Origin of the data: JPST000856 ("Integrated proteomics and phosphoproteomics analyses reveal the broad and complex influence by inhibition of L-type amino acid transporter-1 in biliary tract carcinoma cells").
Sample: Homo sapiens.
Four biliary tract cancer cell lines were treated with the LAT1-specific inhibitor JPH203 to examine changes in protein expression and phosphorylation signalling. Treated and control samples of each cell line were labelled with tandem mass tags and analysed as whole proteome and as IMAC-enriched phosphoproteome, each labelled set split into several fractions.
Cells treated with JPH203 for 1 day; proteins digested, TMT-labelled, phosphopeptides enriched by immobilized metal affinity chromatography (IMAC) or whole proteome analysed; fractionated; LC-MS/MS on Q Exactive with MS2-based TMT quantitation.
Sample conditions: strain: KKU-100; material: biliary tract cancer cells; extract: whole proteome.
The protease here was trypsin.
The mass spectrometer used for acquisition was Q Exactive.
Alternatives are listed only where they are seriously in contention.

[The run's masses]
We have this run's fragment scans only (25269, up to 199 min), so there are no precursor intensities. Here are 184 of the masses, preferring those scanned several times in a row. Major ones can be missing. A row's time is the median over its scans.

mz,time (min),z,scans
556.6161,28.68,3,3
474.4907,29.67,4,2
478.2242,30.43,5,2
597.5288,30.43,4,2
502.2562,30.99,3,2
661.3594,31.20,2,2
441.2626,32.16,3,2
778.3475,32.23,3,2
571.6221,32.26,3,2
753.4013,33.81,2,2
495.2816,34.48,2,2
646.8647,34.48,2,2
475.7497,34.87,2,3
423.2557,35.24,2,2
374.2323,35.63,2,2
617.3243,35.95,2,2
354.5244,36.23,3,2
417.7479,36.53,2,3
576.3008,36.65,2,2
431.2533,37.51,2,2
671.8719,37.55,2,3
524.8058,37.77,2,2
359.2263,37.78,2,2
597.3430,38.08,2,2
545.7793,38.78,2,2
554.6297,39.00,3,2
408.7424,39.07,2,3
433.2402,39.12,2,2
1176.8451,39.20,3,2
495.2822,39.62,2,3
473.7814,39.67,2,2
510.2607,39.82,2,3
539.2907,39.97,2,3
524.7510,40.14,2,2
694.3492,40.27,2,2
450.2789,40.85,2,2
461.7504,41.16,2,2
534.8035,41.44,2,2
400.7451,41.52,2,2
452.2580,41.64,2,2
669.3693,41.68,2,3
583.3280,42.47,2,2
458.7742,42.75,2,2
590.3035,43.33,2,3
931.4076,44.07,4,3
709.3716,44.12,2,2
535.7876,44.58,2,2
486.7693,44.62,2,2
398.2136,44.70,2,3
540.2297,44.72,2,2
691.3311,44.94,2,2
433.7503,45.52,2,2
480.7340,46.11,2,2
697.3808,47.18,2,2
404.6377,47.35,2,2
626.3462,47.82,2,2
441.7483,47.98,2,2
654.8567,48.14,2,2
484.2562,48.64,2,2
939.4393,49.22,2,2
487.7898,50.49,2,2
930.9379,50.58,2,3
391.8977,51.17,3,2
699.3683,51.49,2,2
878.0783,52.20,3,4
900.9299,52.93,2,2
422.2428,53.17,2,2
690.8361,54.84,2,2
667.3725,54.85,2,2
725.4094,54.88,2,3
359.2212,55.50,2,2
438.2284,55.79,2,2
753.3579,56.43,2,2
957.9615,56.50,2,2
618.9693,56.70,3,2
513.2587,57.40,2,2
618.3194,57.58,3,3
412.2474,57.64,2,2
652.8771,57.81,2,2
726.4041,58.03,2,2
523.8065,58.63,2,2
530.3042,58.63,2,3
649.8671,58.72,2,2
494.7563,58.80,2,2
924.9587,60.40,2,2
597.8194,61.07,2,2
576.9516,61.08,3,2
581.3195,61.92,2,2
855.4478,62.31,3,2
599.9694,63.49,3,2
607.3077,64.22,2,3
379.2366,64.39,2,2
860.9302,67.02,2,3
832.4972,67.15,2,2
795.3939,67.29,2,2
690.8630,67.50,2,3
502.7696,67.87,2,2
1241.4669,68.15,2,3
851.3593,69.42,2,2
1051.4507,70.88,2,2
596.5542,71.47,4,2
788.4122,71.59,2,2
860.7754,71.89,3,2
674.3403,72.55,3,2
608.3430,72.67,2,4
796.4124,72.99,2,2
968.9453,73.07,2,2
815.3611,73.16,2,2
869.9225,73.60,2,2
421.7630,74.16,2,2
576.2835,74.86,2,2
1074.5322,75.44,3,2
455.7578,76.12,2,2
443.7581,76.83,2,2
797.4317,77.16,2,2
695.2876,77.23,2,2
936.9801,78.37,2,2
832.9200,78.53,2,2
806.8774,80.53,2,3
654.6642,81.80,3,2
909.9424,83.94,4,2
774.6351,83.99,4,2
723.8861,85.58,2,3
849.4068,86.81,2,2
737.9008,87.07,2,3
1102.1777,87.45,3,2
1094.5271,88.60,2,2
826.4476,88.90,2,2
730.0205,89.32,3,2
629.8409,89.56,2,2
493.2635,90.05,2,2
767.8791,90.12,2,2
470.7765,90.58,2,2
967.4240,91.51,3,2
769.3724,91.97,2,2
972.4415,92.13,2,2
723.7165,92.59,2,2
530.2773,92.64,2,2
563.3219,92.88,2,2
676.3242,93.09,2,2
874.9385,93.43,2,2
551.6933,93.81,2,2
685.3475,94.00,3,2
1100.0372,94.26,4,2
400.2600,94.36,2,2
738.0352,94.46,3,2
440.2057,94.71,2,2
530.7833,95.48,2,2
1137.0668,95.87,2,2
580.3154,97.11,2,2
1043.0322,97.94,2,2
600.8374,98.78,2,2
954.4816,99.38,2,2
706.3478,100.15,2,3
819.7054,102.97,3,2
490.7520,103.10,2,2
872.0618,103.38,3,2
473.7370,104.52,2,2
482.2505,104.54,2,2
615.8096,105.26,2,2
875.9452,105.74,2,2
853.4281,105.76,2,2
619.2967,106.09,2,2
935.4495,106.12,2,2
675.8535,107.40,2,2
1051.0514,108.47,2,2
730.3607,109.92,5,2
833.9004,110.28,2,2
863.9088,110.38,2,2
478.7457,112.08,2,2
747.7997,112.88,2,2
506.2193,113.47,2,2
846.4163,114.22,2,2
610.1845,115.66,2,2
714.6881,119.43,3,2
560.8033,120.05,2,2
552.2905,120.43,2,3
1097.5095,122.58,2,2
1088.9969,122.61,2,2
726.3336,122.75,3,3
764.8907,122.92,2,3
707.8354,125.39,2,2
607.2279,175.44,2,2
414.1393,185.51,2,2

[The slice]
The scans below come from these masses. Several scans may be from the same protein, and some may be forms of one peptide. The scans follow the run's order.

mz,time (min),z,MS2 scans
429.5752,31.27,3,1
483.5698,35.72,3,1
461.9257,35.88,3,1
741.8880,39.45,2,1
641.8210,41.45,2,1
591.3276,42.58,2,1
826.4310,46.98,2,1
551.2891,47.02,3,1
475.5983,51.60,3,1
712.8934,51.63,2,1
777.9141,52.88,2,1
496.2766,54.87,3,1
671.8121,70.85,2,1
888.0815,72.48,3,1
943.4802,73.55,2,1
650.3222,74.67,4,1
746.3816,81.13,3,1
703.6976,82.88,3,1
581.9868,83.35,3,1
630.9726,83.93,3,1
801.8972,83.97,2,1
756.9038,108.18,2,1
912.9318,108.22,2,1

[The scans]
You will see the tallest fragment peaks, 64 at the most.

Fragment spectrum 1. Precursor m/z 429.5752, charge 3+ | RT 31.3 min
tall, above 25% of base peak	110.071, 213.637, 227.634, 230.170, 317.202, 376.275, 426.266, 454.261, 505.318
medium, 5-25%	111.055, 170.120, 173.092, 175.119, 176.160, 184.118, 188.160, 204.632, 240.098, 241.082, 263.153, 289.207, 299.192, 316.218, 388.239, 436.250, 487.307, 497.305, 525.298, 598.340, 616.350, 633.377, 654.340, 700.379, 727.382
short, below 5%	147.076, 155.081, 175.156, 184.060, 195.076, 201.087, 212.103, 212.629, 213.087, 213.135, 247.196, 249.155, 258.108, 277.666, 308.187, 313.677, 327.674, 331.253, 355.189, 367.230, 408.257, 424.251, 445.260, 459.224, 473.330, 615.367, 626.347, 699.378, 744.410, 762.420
Possible identities:
1. [TMT6plex]-HGTEEQK[TMT6plex] (85%)
2. [TMT6plex]-HGTEQEK[TMT6plex] (10%)
Peak assignments (best match): cleaved tag 230.170; y_1 376.275; immonium H 110.071; y_3-NH3 616.350; b_3 525.298; y_2-NH3 487.307; b_4 654.340; y_3 633.377; b_3++ 263.153; b_1++ 184.118; a_3 497.305; b_4++ 327.674; b_2 424.251; y_4 762.420; a_4 626.347; y_3-H2O++ 308.187; b_1 367.230; b_2++ 212.629; y_4-H2O 744.410; y_3-H2O 615.367

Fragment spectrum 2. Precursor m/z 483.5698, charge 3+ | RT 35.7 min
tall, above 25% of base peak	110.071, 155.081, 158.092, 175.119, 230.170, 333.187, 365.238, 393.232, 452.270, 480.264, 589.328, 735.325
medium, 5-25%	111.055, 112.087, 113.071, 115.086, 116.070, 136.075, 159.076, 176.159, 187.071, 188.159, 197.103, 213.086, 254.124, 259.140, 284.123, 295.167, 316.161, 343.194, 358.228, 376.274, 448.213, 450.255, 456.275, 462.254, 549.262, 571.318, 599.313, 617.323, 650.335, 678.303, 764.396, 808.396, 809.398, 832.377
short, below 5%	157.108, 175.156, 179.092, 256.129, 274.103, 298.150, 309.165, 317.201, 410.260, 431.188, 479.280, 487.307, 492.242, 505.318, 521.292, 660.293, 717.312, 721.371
Possible identities:
1. [TMT6plex]-YSHPGETDGTR (99%)
Peak assignments: cleaved tag 230.170; immonium H 110.071; y_3 333.187; b_2 480.264; b_1 393.232; y_1 175.119; y_7 735.325; a_3 589.328; a_2 452.270; y_1-NH3 158.092; a_1 365.238; int(PG) 155.081; b_3 617.323; b_2-H2O 462.254; y_5 549.262; y_8 832.377; y_6 678.303; immonium R-NH3 112.087; y_4 448.213; immonium Y 136.075; int(PGE) 284.123; y_3-NH3 316.161; int(GT) 159.076; y_2-NH3 259.140; int(GE) 187.071; b_3-H2O 599.313; y_7-H2O 717.312; y_1-H2O 157.108; y_4-NH3 431.188; int(TDG) 274.103; y_6-H2O 660.293; b_7-H2O++ 492.242; b_3++ 309.165

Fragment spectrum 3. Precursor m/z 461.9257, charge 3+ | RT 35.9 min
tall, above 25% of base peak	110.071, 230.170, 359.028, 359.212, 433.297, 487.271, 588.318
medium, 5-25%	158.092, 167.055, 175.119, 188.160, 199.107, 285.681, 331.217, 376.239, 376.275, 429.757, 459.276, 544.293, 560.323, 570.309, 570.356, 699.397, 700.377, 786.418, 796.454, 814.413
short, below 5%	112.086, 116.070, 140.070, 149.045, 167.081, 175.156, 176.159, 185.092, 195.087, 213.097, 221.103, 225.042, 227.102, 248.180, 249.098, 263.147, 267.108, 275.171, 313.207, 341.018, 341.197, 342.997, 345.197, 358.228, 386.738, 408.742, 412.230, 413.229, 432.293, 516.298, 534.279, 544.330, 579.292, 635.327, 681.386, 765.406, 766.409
Possible identities:
1. [TMT6plex]-EQTPEHGK[TMT6plex] (99%)
Peak assignments: immonium H 110.071; y_2 433.297; b_2 487.271; cleaved tag 230.170; b_3 588.318; b_1 359.212; a_3 560.323; y_3 570.356; y_1 376.275; b_5 814.413; a_5 786.418; y_3++ 285.681; a_1 331.217; a_2 459.276; b_3-H2O 570.309; y_5 796.454; int(TP) 199.107; y_4 699.397; y_4-H2O 681.386; int(EH-H2O) 249.098; int(HG) 195.087; int(PE) 227.102; int(EH) 267.108; y_4-H2O++ 341.197

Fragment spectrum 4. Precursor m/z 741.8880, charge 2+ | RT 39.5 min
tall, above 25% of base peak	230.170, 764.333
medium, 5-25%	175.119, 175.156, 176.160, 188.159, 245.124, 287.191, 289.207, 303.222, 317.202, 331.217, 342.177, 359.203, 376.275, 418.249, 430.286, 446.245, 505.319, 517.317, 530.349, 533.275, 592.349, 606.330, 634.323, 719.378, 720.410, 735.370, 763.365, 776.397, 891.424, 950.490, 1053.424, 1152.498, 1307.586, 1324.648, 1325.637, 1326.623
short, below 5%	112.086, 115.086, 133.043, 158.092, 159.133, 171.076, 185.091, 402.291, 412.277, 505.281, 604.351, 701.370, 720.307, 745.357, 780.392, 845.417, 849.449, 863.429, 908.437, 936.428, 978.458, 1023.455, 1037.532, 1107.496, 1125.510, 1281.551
Possible identities:
1. [TMT6plex]-SESTEQSEK[TMT6plex] (99%)
Peak assignments: cleaved tag 230.170; y_1 376.275; b_2 446.245; b_1 317.202; b_5 763.365; y_3 592.349; a_2 418.249; b_3 533.275; b_6 891.424; b_4 634.323; y_4 720.410; a_1 289.207; y_2 505.319; a_5 735.370; a_4 606.330; y_6 950.490; b_8 1107.496; a_6 863.429; y_7 1037.532; a_3 505.281; y_5 849.449; b_7 978.458; b_5-H2O 745.357
Another precursor seems to contribute: [TMT6plex]-TVSSDGC[Carbamidomethyl]STPSR (2+, m/z 741.86): y_1 175.119; y_3 359.203; b_2 430.286; b_3 517.317; b_4 604.351; b_5 719.378; y_7 764.333; b_6 776.397; b_7 936.428; b_8 1023.455; y_10 1053.424; y_11 1152.498

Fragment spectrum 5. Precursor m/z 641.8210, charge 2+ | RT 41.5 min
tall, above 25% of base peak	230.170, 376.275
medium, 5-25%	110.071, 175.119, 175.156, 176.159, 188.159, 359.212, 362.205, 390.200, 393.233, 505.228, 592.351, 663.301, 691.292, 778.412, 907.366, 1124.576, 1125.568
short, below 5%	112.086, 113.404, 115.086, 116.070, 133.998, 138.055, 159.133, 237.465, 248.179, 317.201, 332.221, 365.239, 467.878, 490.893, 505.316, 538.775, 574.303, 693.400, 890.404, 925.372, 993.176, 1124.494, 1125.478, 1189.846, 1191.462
Possible identities:
1. [TMT6plex]-C[Carbamidomethyl]DGETDK[TMT6plex] (85%)
2. anything else (15%)
Peak assignments: cleaved tag 230.170; y_1 376.275; b_2 505.228; b_4 691.292; a_1 362.205; y_5 778.412; b_1 390.200; a_4 663.301; b_6 907.366; y_3 592.351

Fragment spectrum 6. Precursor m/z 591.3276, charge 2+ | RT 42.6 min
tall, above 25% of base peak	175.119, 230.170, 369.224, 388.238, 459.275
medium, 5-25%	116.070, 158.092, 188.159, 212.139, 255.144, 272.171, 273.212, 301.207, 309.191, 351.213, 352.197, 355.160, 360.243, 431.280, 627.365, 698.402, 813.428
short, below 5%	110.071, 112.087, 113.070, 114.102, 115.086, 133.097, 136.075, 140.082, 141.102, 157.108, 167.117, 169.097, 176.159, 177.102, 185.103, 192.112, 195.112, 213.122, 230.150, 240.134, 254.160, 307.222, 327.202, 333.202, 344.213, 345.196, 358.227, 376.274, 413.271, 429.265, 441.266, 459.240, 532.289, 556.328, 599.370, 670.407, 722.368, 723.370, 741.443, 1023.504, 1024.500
Possible identities:
1. [TMT6plex]-ASAPAADPPR (99%)
Peak assignments: y_3 369.224; y_1 175.119; b_2 388.238; cleaved tag 230.170; b_3 459.275; b_7 813.428; b_1 301.207; a_3 431.280; y_2-NH3 255.144; y_3-NH3 352.197; y_3-H2O 351.213; a_1 273.212; y_2 272.171; y_1-NH3 158.092; a_2 360.243; int(PAAD) 355.160; b_5 627.365; b_6 698.402; immonium R-NH3 112.087; a_5 599.370; int(AP) 169.097; int(APA) 240.134; int(PP) 195.112; y_7 723.370; a_6 670.407; b_3-H2O 441.266; y_1-H2O 157.108; y_2-H2O 254.160; b_4 556.328; int(AP-CO) 141.102; int(PP-CO) 167.117

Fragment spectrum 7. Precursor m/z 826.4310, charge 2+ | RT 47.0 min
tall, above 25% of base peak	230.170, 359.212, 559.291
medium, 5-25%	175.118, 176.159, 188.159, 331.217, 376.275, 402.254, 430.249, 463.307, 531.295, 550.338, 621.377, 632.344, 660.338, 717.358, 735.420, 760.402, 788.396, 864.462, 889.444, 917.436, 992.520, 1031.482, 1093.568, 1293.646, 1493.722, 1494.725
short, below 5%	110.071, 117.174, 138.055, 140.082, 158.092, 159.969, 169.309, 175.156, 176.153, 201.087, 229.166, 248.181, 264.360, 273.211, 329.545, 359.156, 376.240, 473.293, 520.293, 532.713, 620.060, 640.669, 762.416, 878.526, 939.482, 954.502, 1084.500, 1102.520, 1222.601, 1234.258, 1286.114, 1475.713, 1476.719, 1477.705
Possible identities:
1. [TMT6plex]-EAETGAENASSK[TMT6plex] (99%)
Peak assignments: cleaved tag 230.170; b_1 359.212; b_3 559.291; b_2 430.249; a_1 331.217; y_1 376.275; y_3 550.338; b_7 917.436; y_2 463.307; b_6 788.396; b_5 717.358; b_8 1031.482; b_4 660.338; y_8 992.520; a_3 531.295; y_5 735.420; y_4 621.377; y_6 864.462; y_9 1093.568; a_6 760.402; a_2 402.254; y_11 1293.646; a_7 889.444; a_4 632.344; b_9 1102.520; y_10 1222.601; int(AE) 201.087; b_9-H2O 1084.500; int(AETG) 359.156

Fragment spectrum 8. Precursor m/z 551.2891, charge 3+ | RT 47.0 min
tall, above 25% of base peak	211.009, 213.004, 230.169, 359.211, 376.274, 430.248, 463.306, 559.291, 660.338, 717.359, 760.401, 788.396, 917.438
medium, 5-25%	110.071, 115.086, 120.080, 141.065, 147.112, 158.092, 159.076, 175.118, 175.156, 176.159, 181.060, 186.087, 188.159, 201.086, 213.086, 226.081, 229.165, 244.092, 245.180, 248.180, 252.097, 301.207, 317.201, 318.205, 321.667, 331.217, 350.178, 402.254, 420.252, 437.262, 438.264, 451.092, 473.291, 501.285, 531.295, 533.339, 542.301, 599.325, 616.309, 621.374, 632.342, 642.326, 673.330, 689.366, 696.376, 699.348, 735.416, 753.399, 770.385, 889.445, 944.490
Same neutral mass as scan 7, at another charge and at about the same time. Recurring here: that scan's b_4, b_5, b_6, b_7, y_1, y_2, y_4 and y_5.
Possible identities:
1. [TMT6plex]-EAETGAENASSK[TMT6plex] (99%)
Peak assignments: cleaved tag 230.169; b_5 717.359; y_2 463.306; y_1 376.274; b_2 430.248; b_3 559.291; b_6 788.396; b_1 359.211; b_4 660.338; a_6 760.401; b_7 917.438; int(EN-H2O) 226.081; b_5-H2O 699.348; y_4 621.374; a_3 531.295; a_2 402.254; int(NA-CO) 158.092; a_1 331.217; b_4-H2O 642.326; a_7 889.445; y_5 735.416; a_4 632.342; int(EN) 244.092; int(AE) 201.086; int(NA) 186.087; b_6-H2O 770.385; a_5 689.366; int(TG) 159.076; int(TG-H2O) 141.065

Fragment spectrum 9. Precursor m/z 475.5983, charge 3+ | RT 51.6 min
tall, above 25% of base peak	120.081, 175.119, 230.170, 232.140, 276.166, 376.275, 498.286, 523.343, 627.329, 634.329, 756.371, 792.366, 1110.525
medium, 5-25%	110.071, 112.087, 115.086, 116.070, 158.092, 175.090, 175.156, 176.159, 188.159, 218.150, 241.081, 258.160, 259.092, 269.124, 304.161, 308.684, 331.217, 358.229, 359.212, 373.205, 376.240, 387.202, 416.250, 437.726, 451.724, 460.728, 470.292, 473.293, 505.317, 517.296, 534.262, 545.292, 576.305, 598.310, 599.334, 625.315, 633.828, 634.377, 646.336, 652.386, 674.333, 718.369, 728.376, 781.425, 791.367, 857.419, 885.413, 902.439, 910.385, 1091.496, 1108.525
Possible identities:
1. [TMT6plex]-EREEEFK[TMT6plex] (99%)
Peak assignments: cleaved tag 230.170; y_1 376.275; immonium F 120.081; y_2 523.343; b_3-NH3 627.329; b_2-NH3 498.286; b_4-NH3 756.371; b_1 359.212; y_3 652.386; b_2++ 258.160; immonium R-NH3 112.087; b_5-NH3 885.413; b_4++ 387.202; a_1 331.217; b_5++ 451.724; y_3-H2O 634.377; y_4 781.425; y_5+++ 304.161; b_5 902.439

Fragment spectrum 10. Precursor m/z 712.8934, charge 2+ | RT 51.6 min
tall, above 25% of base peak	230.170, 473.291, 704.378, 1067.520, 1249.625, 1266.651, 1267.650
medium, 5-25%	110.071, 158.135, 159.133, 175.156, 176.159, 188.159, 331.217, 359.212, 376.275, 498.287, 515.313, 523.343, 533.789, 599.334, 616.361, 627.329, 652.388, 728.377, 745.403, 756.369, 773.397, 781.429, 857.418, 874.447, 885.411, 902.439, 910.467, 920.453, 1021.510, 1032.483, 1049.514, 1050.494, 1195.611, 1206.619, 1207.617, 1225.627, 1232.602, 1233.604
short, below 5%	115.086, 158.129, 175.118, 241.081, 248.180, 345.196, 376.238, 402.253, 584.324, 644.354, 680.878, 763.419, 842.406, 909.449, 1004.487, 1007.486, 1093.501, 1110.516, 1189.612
Same neutral mass as scan 9, at another charge and at about the same time. Shared peaks include that scan's b_1, b_5, y_1, y_2, y_3 and y_4.
Possible identities:
1. [TMT6plex]-EREEEFK[TMT6plex] (99%)
Peak assignments: cleaved tag 230.170; prec-NH3++ 704.378; b_1 359.212; y_1 376.275; b_5-NH3 885.411; b_5 902.439; b_4 773.397; y_2 523.343; b_4-NH3 756.369; a_1 331.217; a_4 745.403; b_3-NH3 627.329; a_5 874.447; y_4 781.429; y_3 652.388; b_2 515.313; a_3 616.361; a_6 1021.510; y_5 910.467; b_2-NH3 498.287; b_6-NH3 1032.483; b_6 1049.514; y_6++ 533.789; b_3 644.354; y_4-H2O 763.419

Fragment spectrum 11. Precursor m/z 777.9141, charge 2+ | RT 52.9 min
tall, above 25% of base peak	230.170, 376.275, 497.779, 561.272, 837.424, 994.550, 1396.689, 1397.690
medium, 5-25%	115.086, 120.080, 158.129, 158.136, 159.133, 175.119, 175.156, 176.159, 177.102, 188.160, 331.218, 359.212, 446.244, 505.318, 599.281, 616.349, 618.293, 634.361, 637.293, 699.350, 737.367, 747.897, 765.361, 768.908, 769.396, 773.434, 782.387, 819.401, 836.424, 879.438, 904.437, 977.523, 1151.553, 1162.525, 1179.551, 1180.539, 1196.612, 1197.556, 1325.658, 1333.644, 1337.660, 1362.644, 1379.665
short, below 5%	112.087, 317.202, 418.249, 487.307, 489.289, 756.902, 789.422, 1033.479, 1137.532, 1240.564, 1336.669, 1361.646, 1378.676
Possible identities:
1. [TMT6plex]-ESDGFREEK[TMT6plex] (99%)
Peak assignments: cleaved tag 230.170; b_3 561.272; y_6++ 497.779; y_6 994.550; y_1 376.275; b_1 359.212; prec-NH3++ 769.396; a_1 331.218; y_3 634.361; y_2 505.318; y_6-NH3 977.523; y_3-H2O 616.349; b_4 618.293; b_8 1179.551; b_2 446.244; a_5 737.367; y_8 1196.612; prec-H2O++ 768.908; immonium F 120.080; y_4-NH3 773.434; a_8 1151.553; b_5 765.361; b_6-NH3 904.437; b_8-NH3 1162.525; b_7-NH3 1033.479; immonium R-NH3 112.087; y_2-H2O 487.307; a_2 418.249

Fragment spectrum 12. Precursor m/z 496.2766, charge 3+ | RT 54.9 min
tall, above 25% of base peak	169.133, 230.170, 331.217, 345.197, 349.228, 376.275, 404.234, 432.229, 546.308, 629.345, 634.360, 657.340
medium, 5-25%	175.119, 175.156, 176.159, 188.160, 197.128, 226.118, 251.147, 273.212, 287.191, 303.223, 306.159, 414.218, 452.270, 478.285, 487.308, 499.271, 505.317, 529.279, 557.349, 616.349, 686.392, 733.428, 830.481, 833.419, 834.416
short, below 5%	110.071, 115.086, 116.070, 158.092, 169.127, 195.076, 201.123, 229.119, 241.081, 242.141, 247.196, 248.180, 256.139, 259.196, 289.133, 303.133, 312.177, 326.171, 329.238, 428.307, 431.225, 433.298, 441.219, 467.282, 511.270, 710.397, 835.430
Possible identities:
1. [TMT6plex]-DSPQPVEEK[TMT6plex] (99%)
Peak assignments: cleaved tag 230.170; b_2 432.229; b_4 657.340; y_3 634.360; a_4 629.345; b_1 345.197; a_2 404.234; y_1 376.275; y_2 505.317; y_4 733.428; y_3-H2O 616.349; y_5 830.481; b_2-H2O 414.218; y_2-H2O 487.308; b_3 529.279; b_3-H2O 511.270; int(PVE) 326.171

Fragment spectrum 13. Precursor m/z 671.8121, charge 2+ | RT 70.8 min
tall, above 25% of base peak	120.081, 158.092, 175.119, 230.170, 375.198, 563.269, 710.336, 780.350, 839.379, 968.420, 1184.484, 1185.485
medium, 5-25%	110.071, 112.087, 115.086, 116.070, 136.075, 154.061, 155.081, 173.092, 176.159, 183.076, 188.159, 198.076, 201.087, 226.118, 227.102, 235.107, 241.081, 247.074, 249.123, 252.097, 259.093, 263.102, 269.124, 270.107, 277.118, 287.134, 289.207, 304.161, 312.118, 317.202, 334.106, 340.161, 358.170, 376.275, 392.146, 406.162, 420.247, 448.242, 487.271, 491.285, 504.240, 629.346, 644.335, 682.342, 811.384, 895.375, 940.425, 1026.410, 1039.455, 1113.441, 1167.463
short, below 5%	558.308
Possible identities:
1. [TMT6plex]-SMDFEEAER (99%)
Peak assignments: y_1 175.119; b_3 563.269; cleaved tag 230.170; y_6 780.350; b_5 839.379; b_4 710.336; y_3 375.198; immonium F 120.081; y_1-NH3 158.092; b_6 968.420; a_5 811.384; y_4 504.240; b_1 317.202; int(EA) 201.087; int(FE) 277.118; a_1 289.207; a_4 682.342; b_2 448.242; y_7 895.375; immonium R-NH3 112.087; y_2-NH3 287.134; int(MD) 247.074; a_6 940.425; int(EA-CO) 173.092; int(FEE) 406.162; b_7 1039.455; y_3-NH3 358.170; y_8 1026.410; int(EE) 259.093; int(DF-CO) 235.107; int(DF) 263.102; int(EA-H2O) 183.076; a_2 420.247; y_2 304.161; int(FE-CO) 249.123; int(DFE) 392.146; int(EE-H2O) 241.081
Another precursor seems to contribute: [TMT6plex]-GAEAANVTGPDGVPVEGSR (3+, m/z 671.35): b_3 487.271; b_4 558.308; b_5 629.346; y_6 644.335

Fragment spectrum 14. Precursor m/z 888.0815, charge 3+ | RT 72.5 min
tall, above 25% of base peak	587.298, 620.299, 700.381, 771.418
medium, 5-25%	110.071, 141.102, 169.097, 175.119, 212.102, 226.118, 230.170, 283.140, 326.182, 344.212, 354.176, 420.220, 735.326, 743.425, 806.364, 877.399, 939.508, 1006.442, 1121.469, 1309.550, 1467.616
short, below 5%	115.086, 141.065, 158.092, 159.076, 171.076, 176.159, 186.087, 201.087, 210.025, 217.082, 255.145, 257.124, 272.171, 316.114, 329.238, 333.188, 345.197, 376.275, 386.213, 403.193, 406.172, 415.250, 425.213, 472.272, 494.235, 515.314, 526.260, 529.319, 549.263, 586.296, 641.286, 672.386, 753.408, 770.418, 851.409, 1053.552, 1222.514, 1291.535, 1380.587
Possible identities:
1. [TMT6plex]-NAGDLAPAGGAASASTDEAADAESGTR (99%)
Peak assignments: b_6 771.418; b_4 587.298; b_5 700.381; y_6 620.299; int(PAGG) 283.140; int(PAG) 226.118; cleaved tag 230.170; y_4 420.220; y_1 175.119; y_8 806.364; int(AP) 169.097; y_13 1309.550; y_9 877.399; int(PAGGA) 354.176; int(AP-CO) 141.102; y_10 1006.442; y_7 735.326; y_11 1121.469; a_6 743.425; y_15 1467.616; b_1 344.212; b_8 939.508; y_1-NH3 158.092; b_10 1053.552; b_2 415.250; y_12 1222.514; int(AS) 159.076; y_5 549.263; y_14 1380.587; int(AS-H2O) 141.065; b_6-H2O 753.408; a_5 672.386; int(AGGA) 257.124; int(EA) 201.087; int(PAGGAA) 425.213; int(AGG) 186.087; b_3 472.272; y_3 333.188; y_4-NH3 403.193; int(TD) 217.082; y_13-H2O 1291.535; int(DEA) 316.114

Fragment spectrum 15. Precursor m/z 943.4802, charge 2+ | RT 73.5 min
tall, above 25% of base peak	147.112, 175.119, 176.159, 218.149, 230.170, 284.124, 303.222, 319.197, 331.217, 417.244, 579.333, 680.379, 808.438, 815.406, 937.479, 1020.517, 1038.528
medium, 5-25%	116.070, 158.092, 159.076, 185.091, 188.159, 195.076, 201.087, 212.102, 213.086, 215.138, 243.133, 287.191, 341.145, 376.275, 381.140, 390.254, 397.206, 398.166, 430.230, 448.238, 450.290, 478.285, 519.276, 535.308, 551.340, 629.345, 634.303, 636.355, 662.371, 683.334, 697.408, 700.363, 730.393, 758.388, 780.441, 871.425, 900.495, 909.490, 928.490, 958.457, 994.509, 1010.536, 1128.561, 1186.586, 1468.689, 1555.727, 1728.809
Possible identities:
1. [TMT6plex]-TSPNEGLSGNPADLER (99%)
Peak assignments: cleaved tag 230.170; y_3 417.244; b_1 331.217; y_1 175.119; int(PAD) 284.124; a_1 303.222; b_6 815.406; y_6 700.363; y_11 1128.561; a_2 390.254; b_5 758.388; y_14 1468.689; b_10 1186.586; b_4 629.345; y_9 958.457; a_5 730.393; a_7 900.495; b_7 928.490; y_15 1555.727; int(PNE) 341.145; y_1-NH3 158.092; y_8 871.425; int(PNEG) 398.166; int(PADL) 397.206; y_6-NH3 683.334

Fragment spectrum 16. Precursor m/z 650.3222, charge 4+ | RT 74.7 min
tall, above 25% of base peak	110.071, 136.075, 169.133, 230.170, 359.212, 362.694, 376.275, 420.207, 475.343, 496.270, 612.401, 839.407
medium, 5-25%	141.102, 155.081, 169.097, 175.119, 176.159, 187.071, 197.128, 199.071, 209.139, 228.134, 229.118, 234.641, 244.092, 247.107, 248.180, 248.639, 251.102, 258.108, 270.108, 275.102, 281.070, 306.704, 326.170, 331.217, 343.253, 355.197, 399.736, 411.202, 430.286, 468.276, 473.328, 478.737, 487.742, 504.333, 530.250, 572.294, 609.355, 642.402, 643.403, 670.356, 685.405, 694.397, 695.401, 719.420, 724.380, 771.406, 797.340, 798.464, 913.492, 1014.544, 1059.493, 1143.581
Possible identities:
1. [TMT6plex]-EHLDDYGEAPVETDGEHVK[TMT6plex] (99%)
Peak assignments: y_1 376.275; b_2 496.270; immonium H 110.071; y_2 475.343; cleaved tag 230.170; b_5++ 420.207; immonium Y 136.075; int(PV-CO) 169.133; b_1 359.212; b_5 839.407; b_4++ 362.694; y_3 612.401; int(PV) 197.128; a_2 468.276; y_5 798.464; b_2++ 248.639; b_4 724.380; int(PVE) 326.170; y_3++ 306.704; int(AP) 169.097; int(GE) 187.071; int(LD) 229.118; b_7++ 530.250; y_6 913.492; y_10++ 670.356; b_3 609.355; y_8 1143.581; int(AP-CO) 141.102; a_1 331.217; b_5-H2O++ 411.202; y_7 1014.544; b_7 1059.493; y_5++ 399.736; y_8++ 572.294; int(GEA) 258.108

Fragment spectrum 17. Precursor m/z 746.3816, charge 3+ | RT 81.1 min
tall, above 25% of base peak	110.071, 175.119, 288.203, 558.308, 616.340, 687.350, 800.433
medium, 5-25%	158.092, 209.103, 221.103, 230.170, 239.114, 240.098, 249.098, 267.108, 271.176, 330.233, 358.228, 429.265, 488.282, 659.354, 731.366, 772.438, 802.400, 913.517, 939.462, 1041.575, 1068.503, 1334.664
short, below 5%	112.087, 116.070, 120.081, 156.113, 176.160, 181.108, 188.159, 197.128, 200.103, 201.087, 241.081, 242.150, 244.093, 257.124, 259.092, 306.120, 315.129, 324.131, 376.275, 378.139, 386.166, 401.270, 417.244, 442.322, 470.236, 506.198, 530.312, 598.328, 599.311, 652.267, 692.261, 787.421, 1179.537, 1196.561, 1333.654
Possible identities:
1. [TMT6plex]-QAEELIQQEHADQAEIR (99%)
Peak assignments: b_4 687.350; b_5 800.433; immonium H 110.071; b_3 558.308; y_1 175.119; y_5 616.340; y_2 288.203; cleaved tag 230.170; b_6 913.517; y_7 802.400; b_1 358.228; a_4 659.354; y_8 939.462; b_2 429.265; y_6 731.366; a_5 772.438; y_1-NH3 158.092; y_9 1068.503; y_2-NH3 271.176; int(HA) 209.103; a_1 330.233; b_7 1041.575; y_4 488.282; int(EH-H2O) 249.098; int(EH-CO) 239.114; int(EH) 267.108; a_3 530.312; int(AE) 201.087; int(ADQ) 315.129; y_5-NH3 599.311; int(EE-H2O) 241.081; a_2 401.270; int(DQ) 244.093; int(QA) 200.103; y_5-H2O 598.328; int(HA-CO) 181.108; int(QQE) 386.166; y_8++ 470.236; int(QQ) 257.124; y_10 1196.561; y_3 417.244; y_10-NH3 1179.537; int(HAD) 324.131; immonium R-NH3 112.087; int(IQ) 242.150; int(EE) 259.092

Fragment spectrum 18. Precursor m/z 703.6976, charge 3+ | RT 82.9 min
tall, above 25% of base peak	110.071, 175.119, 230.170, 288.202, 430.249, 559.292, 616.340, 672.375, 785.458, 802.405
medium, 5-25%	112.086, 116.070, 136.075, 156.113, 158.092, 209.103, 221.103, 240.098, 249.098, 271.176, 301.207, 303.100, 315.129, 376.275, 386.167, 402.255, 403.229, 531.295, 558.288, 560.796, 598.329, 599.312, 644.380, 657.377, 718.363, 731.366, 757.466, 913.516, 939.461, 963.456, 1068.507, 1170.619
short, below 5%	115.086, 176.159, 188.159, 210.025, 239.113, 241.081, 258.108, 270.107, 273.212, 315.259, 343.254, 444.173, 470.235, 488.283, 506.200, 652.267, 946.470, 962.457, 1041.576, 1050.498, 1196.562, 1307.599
Compared with scan 17, this peptide measures about 128.05 Da lighter. Shared peaks include scan 17's y_4, y_5, y_6, y_7, y_8, y_8++, y_9 and y_10. Shifted by that mass: scan 17's b_2 to 301.207 (b_1 here), b_3 to 430.249 (b_2 here), b_4 to 559.292 (b_3 here), b_5 to 672.375 (b_4 here), b_6 to 785.458 (b_5 here).
Possible identities:
1. [TMT6plex]-AEELIQQEHADQAEIR (99%)
Peak assignments: b_3 559.292; b_4 672.375; immonium H 110.071; y_1 175.119; cleaved tag 230.170; b_5 785.458; y_5 616.340; y_2 288.202; y_7 802.405; b_2 430.249; y_8 939.461; a_4 644.380; y_6 731.366; a_3 531.295; b_6 913.516; b_1 301.207; y_1-NH3 158.092; int(QE-H2O) 240.098; int(HA) 209.103; y_5-H2O 598.329; y_5-NH3 599.312; y_2-NH3 271.176; a_5 757.466; y_9 1068.507; int(ADQ) 315.129; b_8 1170.619; a_2 402.255; immonium R-NH3 112.086; int(QQE) 386.167; y_4 488.283; a_1 273.212; y_10 1196.562; int(QE) 258.108; y_9-H2O 1050.498; b_7 1041.576; int(DQAE) 444.173; y_11-NH3 1307.599; y_8++ 470.235

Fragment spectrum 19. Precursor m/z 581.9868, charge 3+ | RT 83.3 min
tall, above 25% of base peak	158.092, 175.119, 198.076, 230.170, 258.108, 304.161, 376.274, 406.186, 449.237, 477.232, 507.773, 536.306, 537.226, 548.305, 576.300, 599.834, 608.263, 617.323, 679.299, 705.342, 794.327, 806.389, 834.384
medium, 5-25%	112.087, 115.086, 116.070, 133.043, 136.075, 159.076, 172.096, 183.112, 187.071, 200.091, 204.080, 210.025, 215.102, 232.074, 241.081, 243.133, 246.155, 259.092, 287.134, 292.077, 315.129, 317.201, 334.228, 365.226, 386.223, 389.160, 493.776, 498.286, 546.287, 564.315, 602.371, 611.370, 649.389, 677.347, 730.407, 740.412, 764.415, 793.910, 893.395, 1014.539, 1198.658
Possible identities:
1. [TMT6plex]-ERLEQELALEER (90%)
Peak assignments: y_1 175.119; cleaved tag 230.170; y_2 304.161; b_6++ 507.773; y_1-NH3 158.092; y_5 617.323; b_8++ 599.834; b_2-NH3 498.286; b_3-NH3 611.370; b_7++ 564.315; y_6 730.407; b_4-NH3 740.412; y_4 546.287; immonium R-NH3 112.087; y_2-NH3 287.134; b_6 1014.539; b_8 1198.658

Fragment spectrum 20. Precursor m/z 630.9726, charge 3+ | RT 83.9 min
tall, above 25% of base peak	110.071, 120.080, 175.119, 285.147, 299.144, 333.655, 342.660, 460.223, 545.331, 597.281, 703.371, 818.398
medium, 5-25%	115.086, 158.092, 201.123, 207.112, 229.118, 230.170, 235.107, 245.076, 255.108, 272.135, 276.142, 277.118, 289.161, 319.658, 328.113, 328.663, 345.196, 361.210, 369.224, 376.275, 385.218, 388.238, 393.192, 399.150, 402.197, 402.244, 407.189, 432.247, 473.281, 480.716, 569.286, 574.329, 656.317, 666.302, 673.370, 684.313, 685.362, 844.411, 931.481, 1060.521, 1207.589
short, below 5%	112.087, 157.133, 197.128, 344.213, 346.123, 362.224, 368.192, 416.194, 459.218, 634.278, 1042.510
Possible identities:
1. [TMT6plex]-DDHSFELDETALNR (99%)
Peak assignments: b_2 460.223; immonium H 110.071; b_3++ 299.144; b_4-H2O++ 333.655; immonium F 120.080; b_4++ 342.660; y_7 818.398; y_1 175.119; y_6 703.371; b_3 597.281; y_5 574.329; cleaved tag 230.170; int(SF-CO) 207.112; y_8 931.481; b_1 345.196; y_2-NH3 272.135; b_4 684.313; b_4-H2O 666.302; y_4 473.281; y_6-H2O 685.362; y_9 1060.521; a_3 569.286; int(DE) 245.076; b_6++ 480.716; y_1-NH3 158.092; b_5-H2O++ 407.189; a_4 656.317; int(DET-H2O) 328.113; int(LD) 229.118; y_3 402.244; int(SF) 235.107; y_2 289.161; int(FE) 277.118; y_10 1207.589; y_3-NH3 385.218; int(LD-CO) 201.123; b_5++ 416.194; immonium R-NH3 112.087; y_9-H2O 1042.510; int(DET) 346.123

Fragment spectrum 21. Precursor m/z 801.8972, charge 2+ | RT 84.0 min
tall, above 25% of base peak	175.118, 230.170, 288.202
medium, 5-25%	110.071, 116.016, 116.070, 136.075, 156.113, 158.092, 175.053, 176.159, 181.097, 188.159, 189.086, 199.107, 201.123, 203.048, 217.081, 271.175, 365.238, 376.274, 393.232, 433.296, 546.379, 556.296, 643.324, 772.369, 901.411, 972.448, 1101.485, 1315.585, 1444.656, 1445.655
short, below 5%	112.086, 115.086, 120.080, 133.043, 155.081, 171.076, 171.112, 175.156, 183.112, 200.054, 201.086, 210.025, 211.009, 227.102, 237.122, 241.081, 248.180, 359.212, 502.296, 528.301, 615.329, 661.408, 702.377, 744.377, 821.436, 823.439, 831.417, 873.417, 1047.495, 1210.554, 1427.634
Possible identities:
1. [TMT6plex]-YYSEEAEVDLR (99%)
Peak assignments: y_2 288.202; cleaved tag 230.170; y_1 175.118; b_1 393.232; immonium Y 136.075; b_5 901.411; b_4 772.369; a_1 365.238; y_1-NH3 158.092; b_6 972.448; y_2-NH3 271.175; b_3 643.324; b_7 1101.485; b_2 556.296; b_9 1315.585; int(SE) 217.081; int(SE-CO) 189.086; y_6 702.377; int(EA) 201.086; immonium R-NH3 112.086; a_4 744.377; y_10 1210.554; y_4 502.296; a_5 873.417; a_2 528.301; y_9 1047.495; a_3 615.329; y_7 831.417

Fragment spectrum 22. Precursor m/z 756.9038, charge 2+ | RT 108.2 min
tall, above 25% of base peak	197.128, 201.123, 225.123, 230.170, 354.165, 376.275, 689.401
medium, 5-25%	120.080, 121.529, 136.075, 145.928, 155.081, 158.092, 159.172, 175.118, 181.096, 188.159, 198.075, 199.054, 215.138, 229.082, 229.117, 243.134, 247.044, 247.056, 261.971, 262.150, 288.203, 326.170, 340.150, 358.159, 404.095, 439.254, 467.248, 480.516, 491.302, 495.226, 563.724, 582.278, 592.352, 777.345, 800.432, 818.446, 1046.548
Possible identities: no peptide assigned

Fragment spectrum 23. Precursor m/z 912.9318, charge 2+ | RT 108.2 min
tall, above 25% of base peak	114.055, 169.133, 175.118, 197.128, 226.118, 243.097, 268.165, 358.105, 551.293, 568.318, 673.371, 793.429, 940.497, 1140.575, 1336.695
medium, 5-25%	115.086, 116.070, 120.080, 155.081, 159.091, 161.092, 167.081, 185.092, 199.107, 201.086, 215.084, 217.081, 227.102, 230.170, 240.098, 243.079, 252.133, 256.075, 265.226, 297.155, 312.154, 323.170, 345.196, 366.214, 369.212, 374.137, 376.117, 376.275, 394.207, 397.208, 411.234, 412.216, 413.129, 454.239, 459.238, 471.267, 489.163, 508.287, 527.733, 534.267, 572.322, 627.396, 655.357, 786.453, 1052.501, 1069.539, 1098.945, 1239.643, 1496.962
Possible identities:
1. [Acetyl]-AEMDPVAEFPQPPGAAR (99%)
Peak assignments: y_8 793.429; int(PV-CO) 169.133; y_6 568.318; y_6-NH3 551.293; y_9 940.497; int(PV) 197.128; b_2 243.097; y_11 1140.575; b_1 114.055; int(PQ) 226.118; int(PVA) 268.165; y_13 1336.695; int(EMD-H2O) 358.105; y_1 175.118; int(EMD) 376.117; int(PVAE) 397.208; int(PQP) 323.170; y_10 1069.539; b_3 374.137; y_5 471.267; int(AE) 201.086; int(PPGAA) 394.207; y_5-NH3 454.239; int(DPV) 312.154; int(PG) 155.081; int(PGAA) 297.155; immonium F 120.080; y_12 1239.643; b_4 489.163; int(PPG) 252.133

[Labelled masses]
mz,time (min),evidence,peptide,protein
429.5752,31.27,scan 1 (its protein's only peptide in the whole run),[TMT6plex]-HGTEEQK[TMT6plex],ACADSB (rests on one peptide)
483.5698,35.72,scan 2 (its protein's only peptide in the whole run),[TMT6plex]-YSHPGETDGTR,PARP4 (rests on one peptide)
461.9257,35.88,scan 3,[TMT6plex]-EQTPEHGK[TMT6plex],RSL1D1
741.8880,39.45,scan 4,[TMT6plex]-SESTEQSEK[TMT6plex],ATL1
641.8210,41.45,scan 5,[TMT6plex]-C[Carbamidomethyl]DGETDK[TMT6plex],CDKN2AIP
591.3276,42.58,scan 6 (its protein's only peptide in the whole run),[TMT6plex]-ASAPAADPPR,PDLIM7 (rests on one peptide)
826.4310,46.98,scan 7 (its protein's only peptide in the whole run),[TMT6plex]-EAETGAENASSK[TMT6plex],GAK (rests on one peptide)
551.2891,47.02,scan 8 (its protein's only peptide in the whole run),[TMT6plex]-EAETGAENASSK[TMT6plex],GAK (rests on one peptide)
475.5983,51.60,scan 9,[TMT6plex]-EREEEFK[TMT6plex],BCLAF1
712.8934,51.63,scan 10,[TMT6plex]-EREEEFK[TMT6plex],BCLAF1
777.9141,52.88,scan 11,[TMT6plex]-ESDGFREEK[TMT6plex],BCLAF1
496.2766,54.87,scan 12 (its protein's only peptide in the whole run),[TMT6plex]-DSPQPVEEK[TMT6plex],UQCC1 (rests on one peptide)
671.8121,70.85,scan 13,[TMT6plex]-SMDFEEAER,TXNL1
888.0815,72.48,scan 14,[TMT6plex]-NAGDLAPAGGAASASTDEAADAESGTR,CDKN2AIP
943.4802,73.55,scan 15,[TMT6plex]-TSPNEGLSGNPADLER,ATP2B1
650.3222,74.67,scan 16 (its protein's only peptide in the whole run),[TMT6plex]-EHLDDYGEAPVETDGEHVK[TMT6plex],SKIL (rests on one peptide)
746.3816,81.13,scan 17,[TMT6plex]-QAEELIQQEHADQAEIR,IFIT3
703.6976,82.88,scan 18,[TMT6plex]-AEELIQQEHADQAEIR,IFIT3 (or a close relative)
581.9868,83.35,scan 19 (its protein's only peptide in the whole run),[TMT6plex]-ERLEQELALEER,HMG20B (rests on one peptide)
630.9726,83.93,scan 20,[TMT6plex]-DDHSFELDETALNR,ATL1
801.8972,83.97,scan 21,[TMT6plex]-YYSEEAEVDLR,THOC5
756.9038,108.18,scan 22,unlabelled,-
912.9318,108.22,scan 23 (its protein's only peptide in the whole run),[Acetyl]-AEMDPVAEFPQPPGAAR,PPCS (rests on one peptide)

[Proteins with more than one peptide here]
- Scans 4 and 20: 2 peptides of Atlastin-1 (ATL1, Q8WXF7). These scans cover residues 42-55 and 547-555 of its 558 residues.
- Scans 5 and 14: 2 peptides of CDKN2A-interacting protein (CDKN2AIP, Q9NXV6). These scans cover residues 24-30 and 42-68 of its 580 residues.
- Scans 9, 10 and 11: 2 peptides of Bcl-2-associated transcription factor 1 (BCLAF1, Q9NYF8). These scans cover residues 449-457 and 772-778 of its 920 residues.
- Scans 17 and 18: 2 peptides of Interferon-induced protein with tetratricopeptide repeats 3 (IFIT3, O14879). These scans cover residues 76-92 of its 490 residues. 1 of the peptides could also come from a close relative.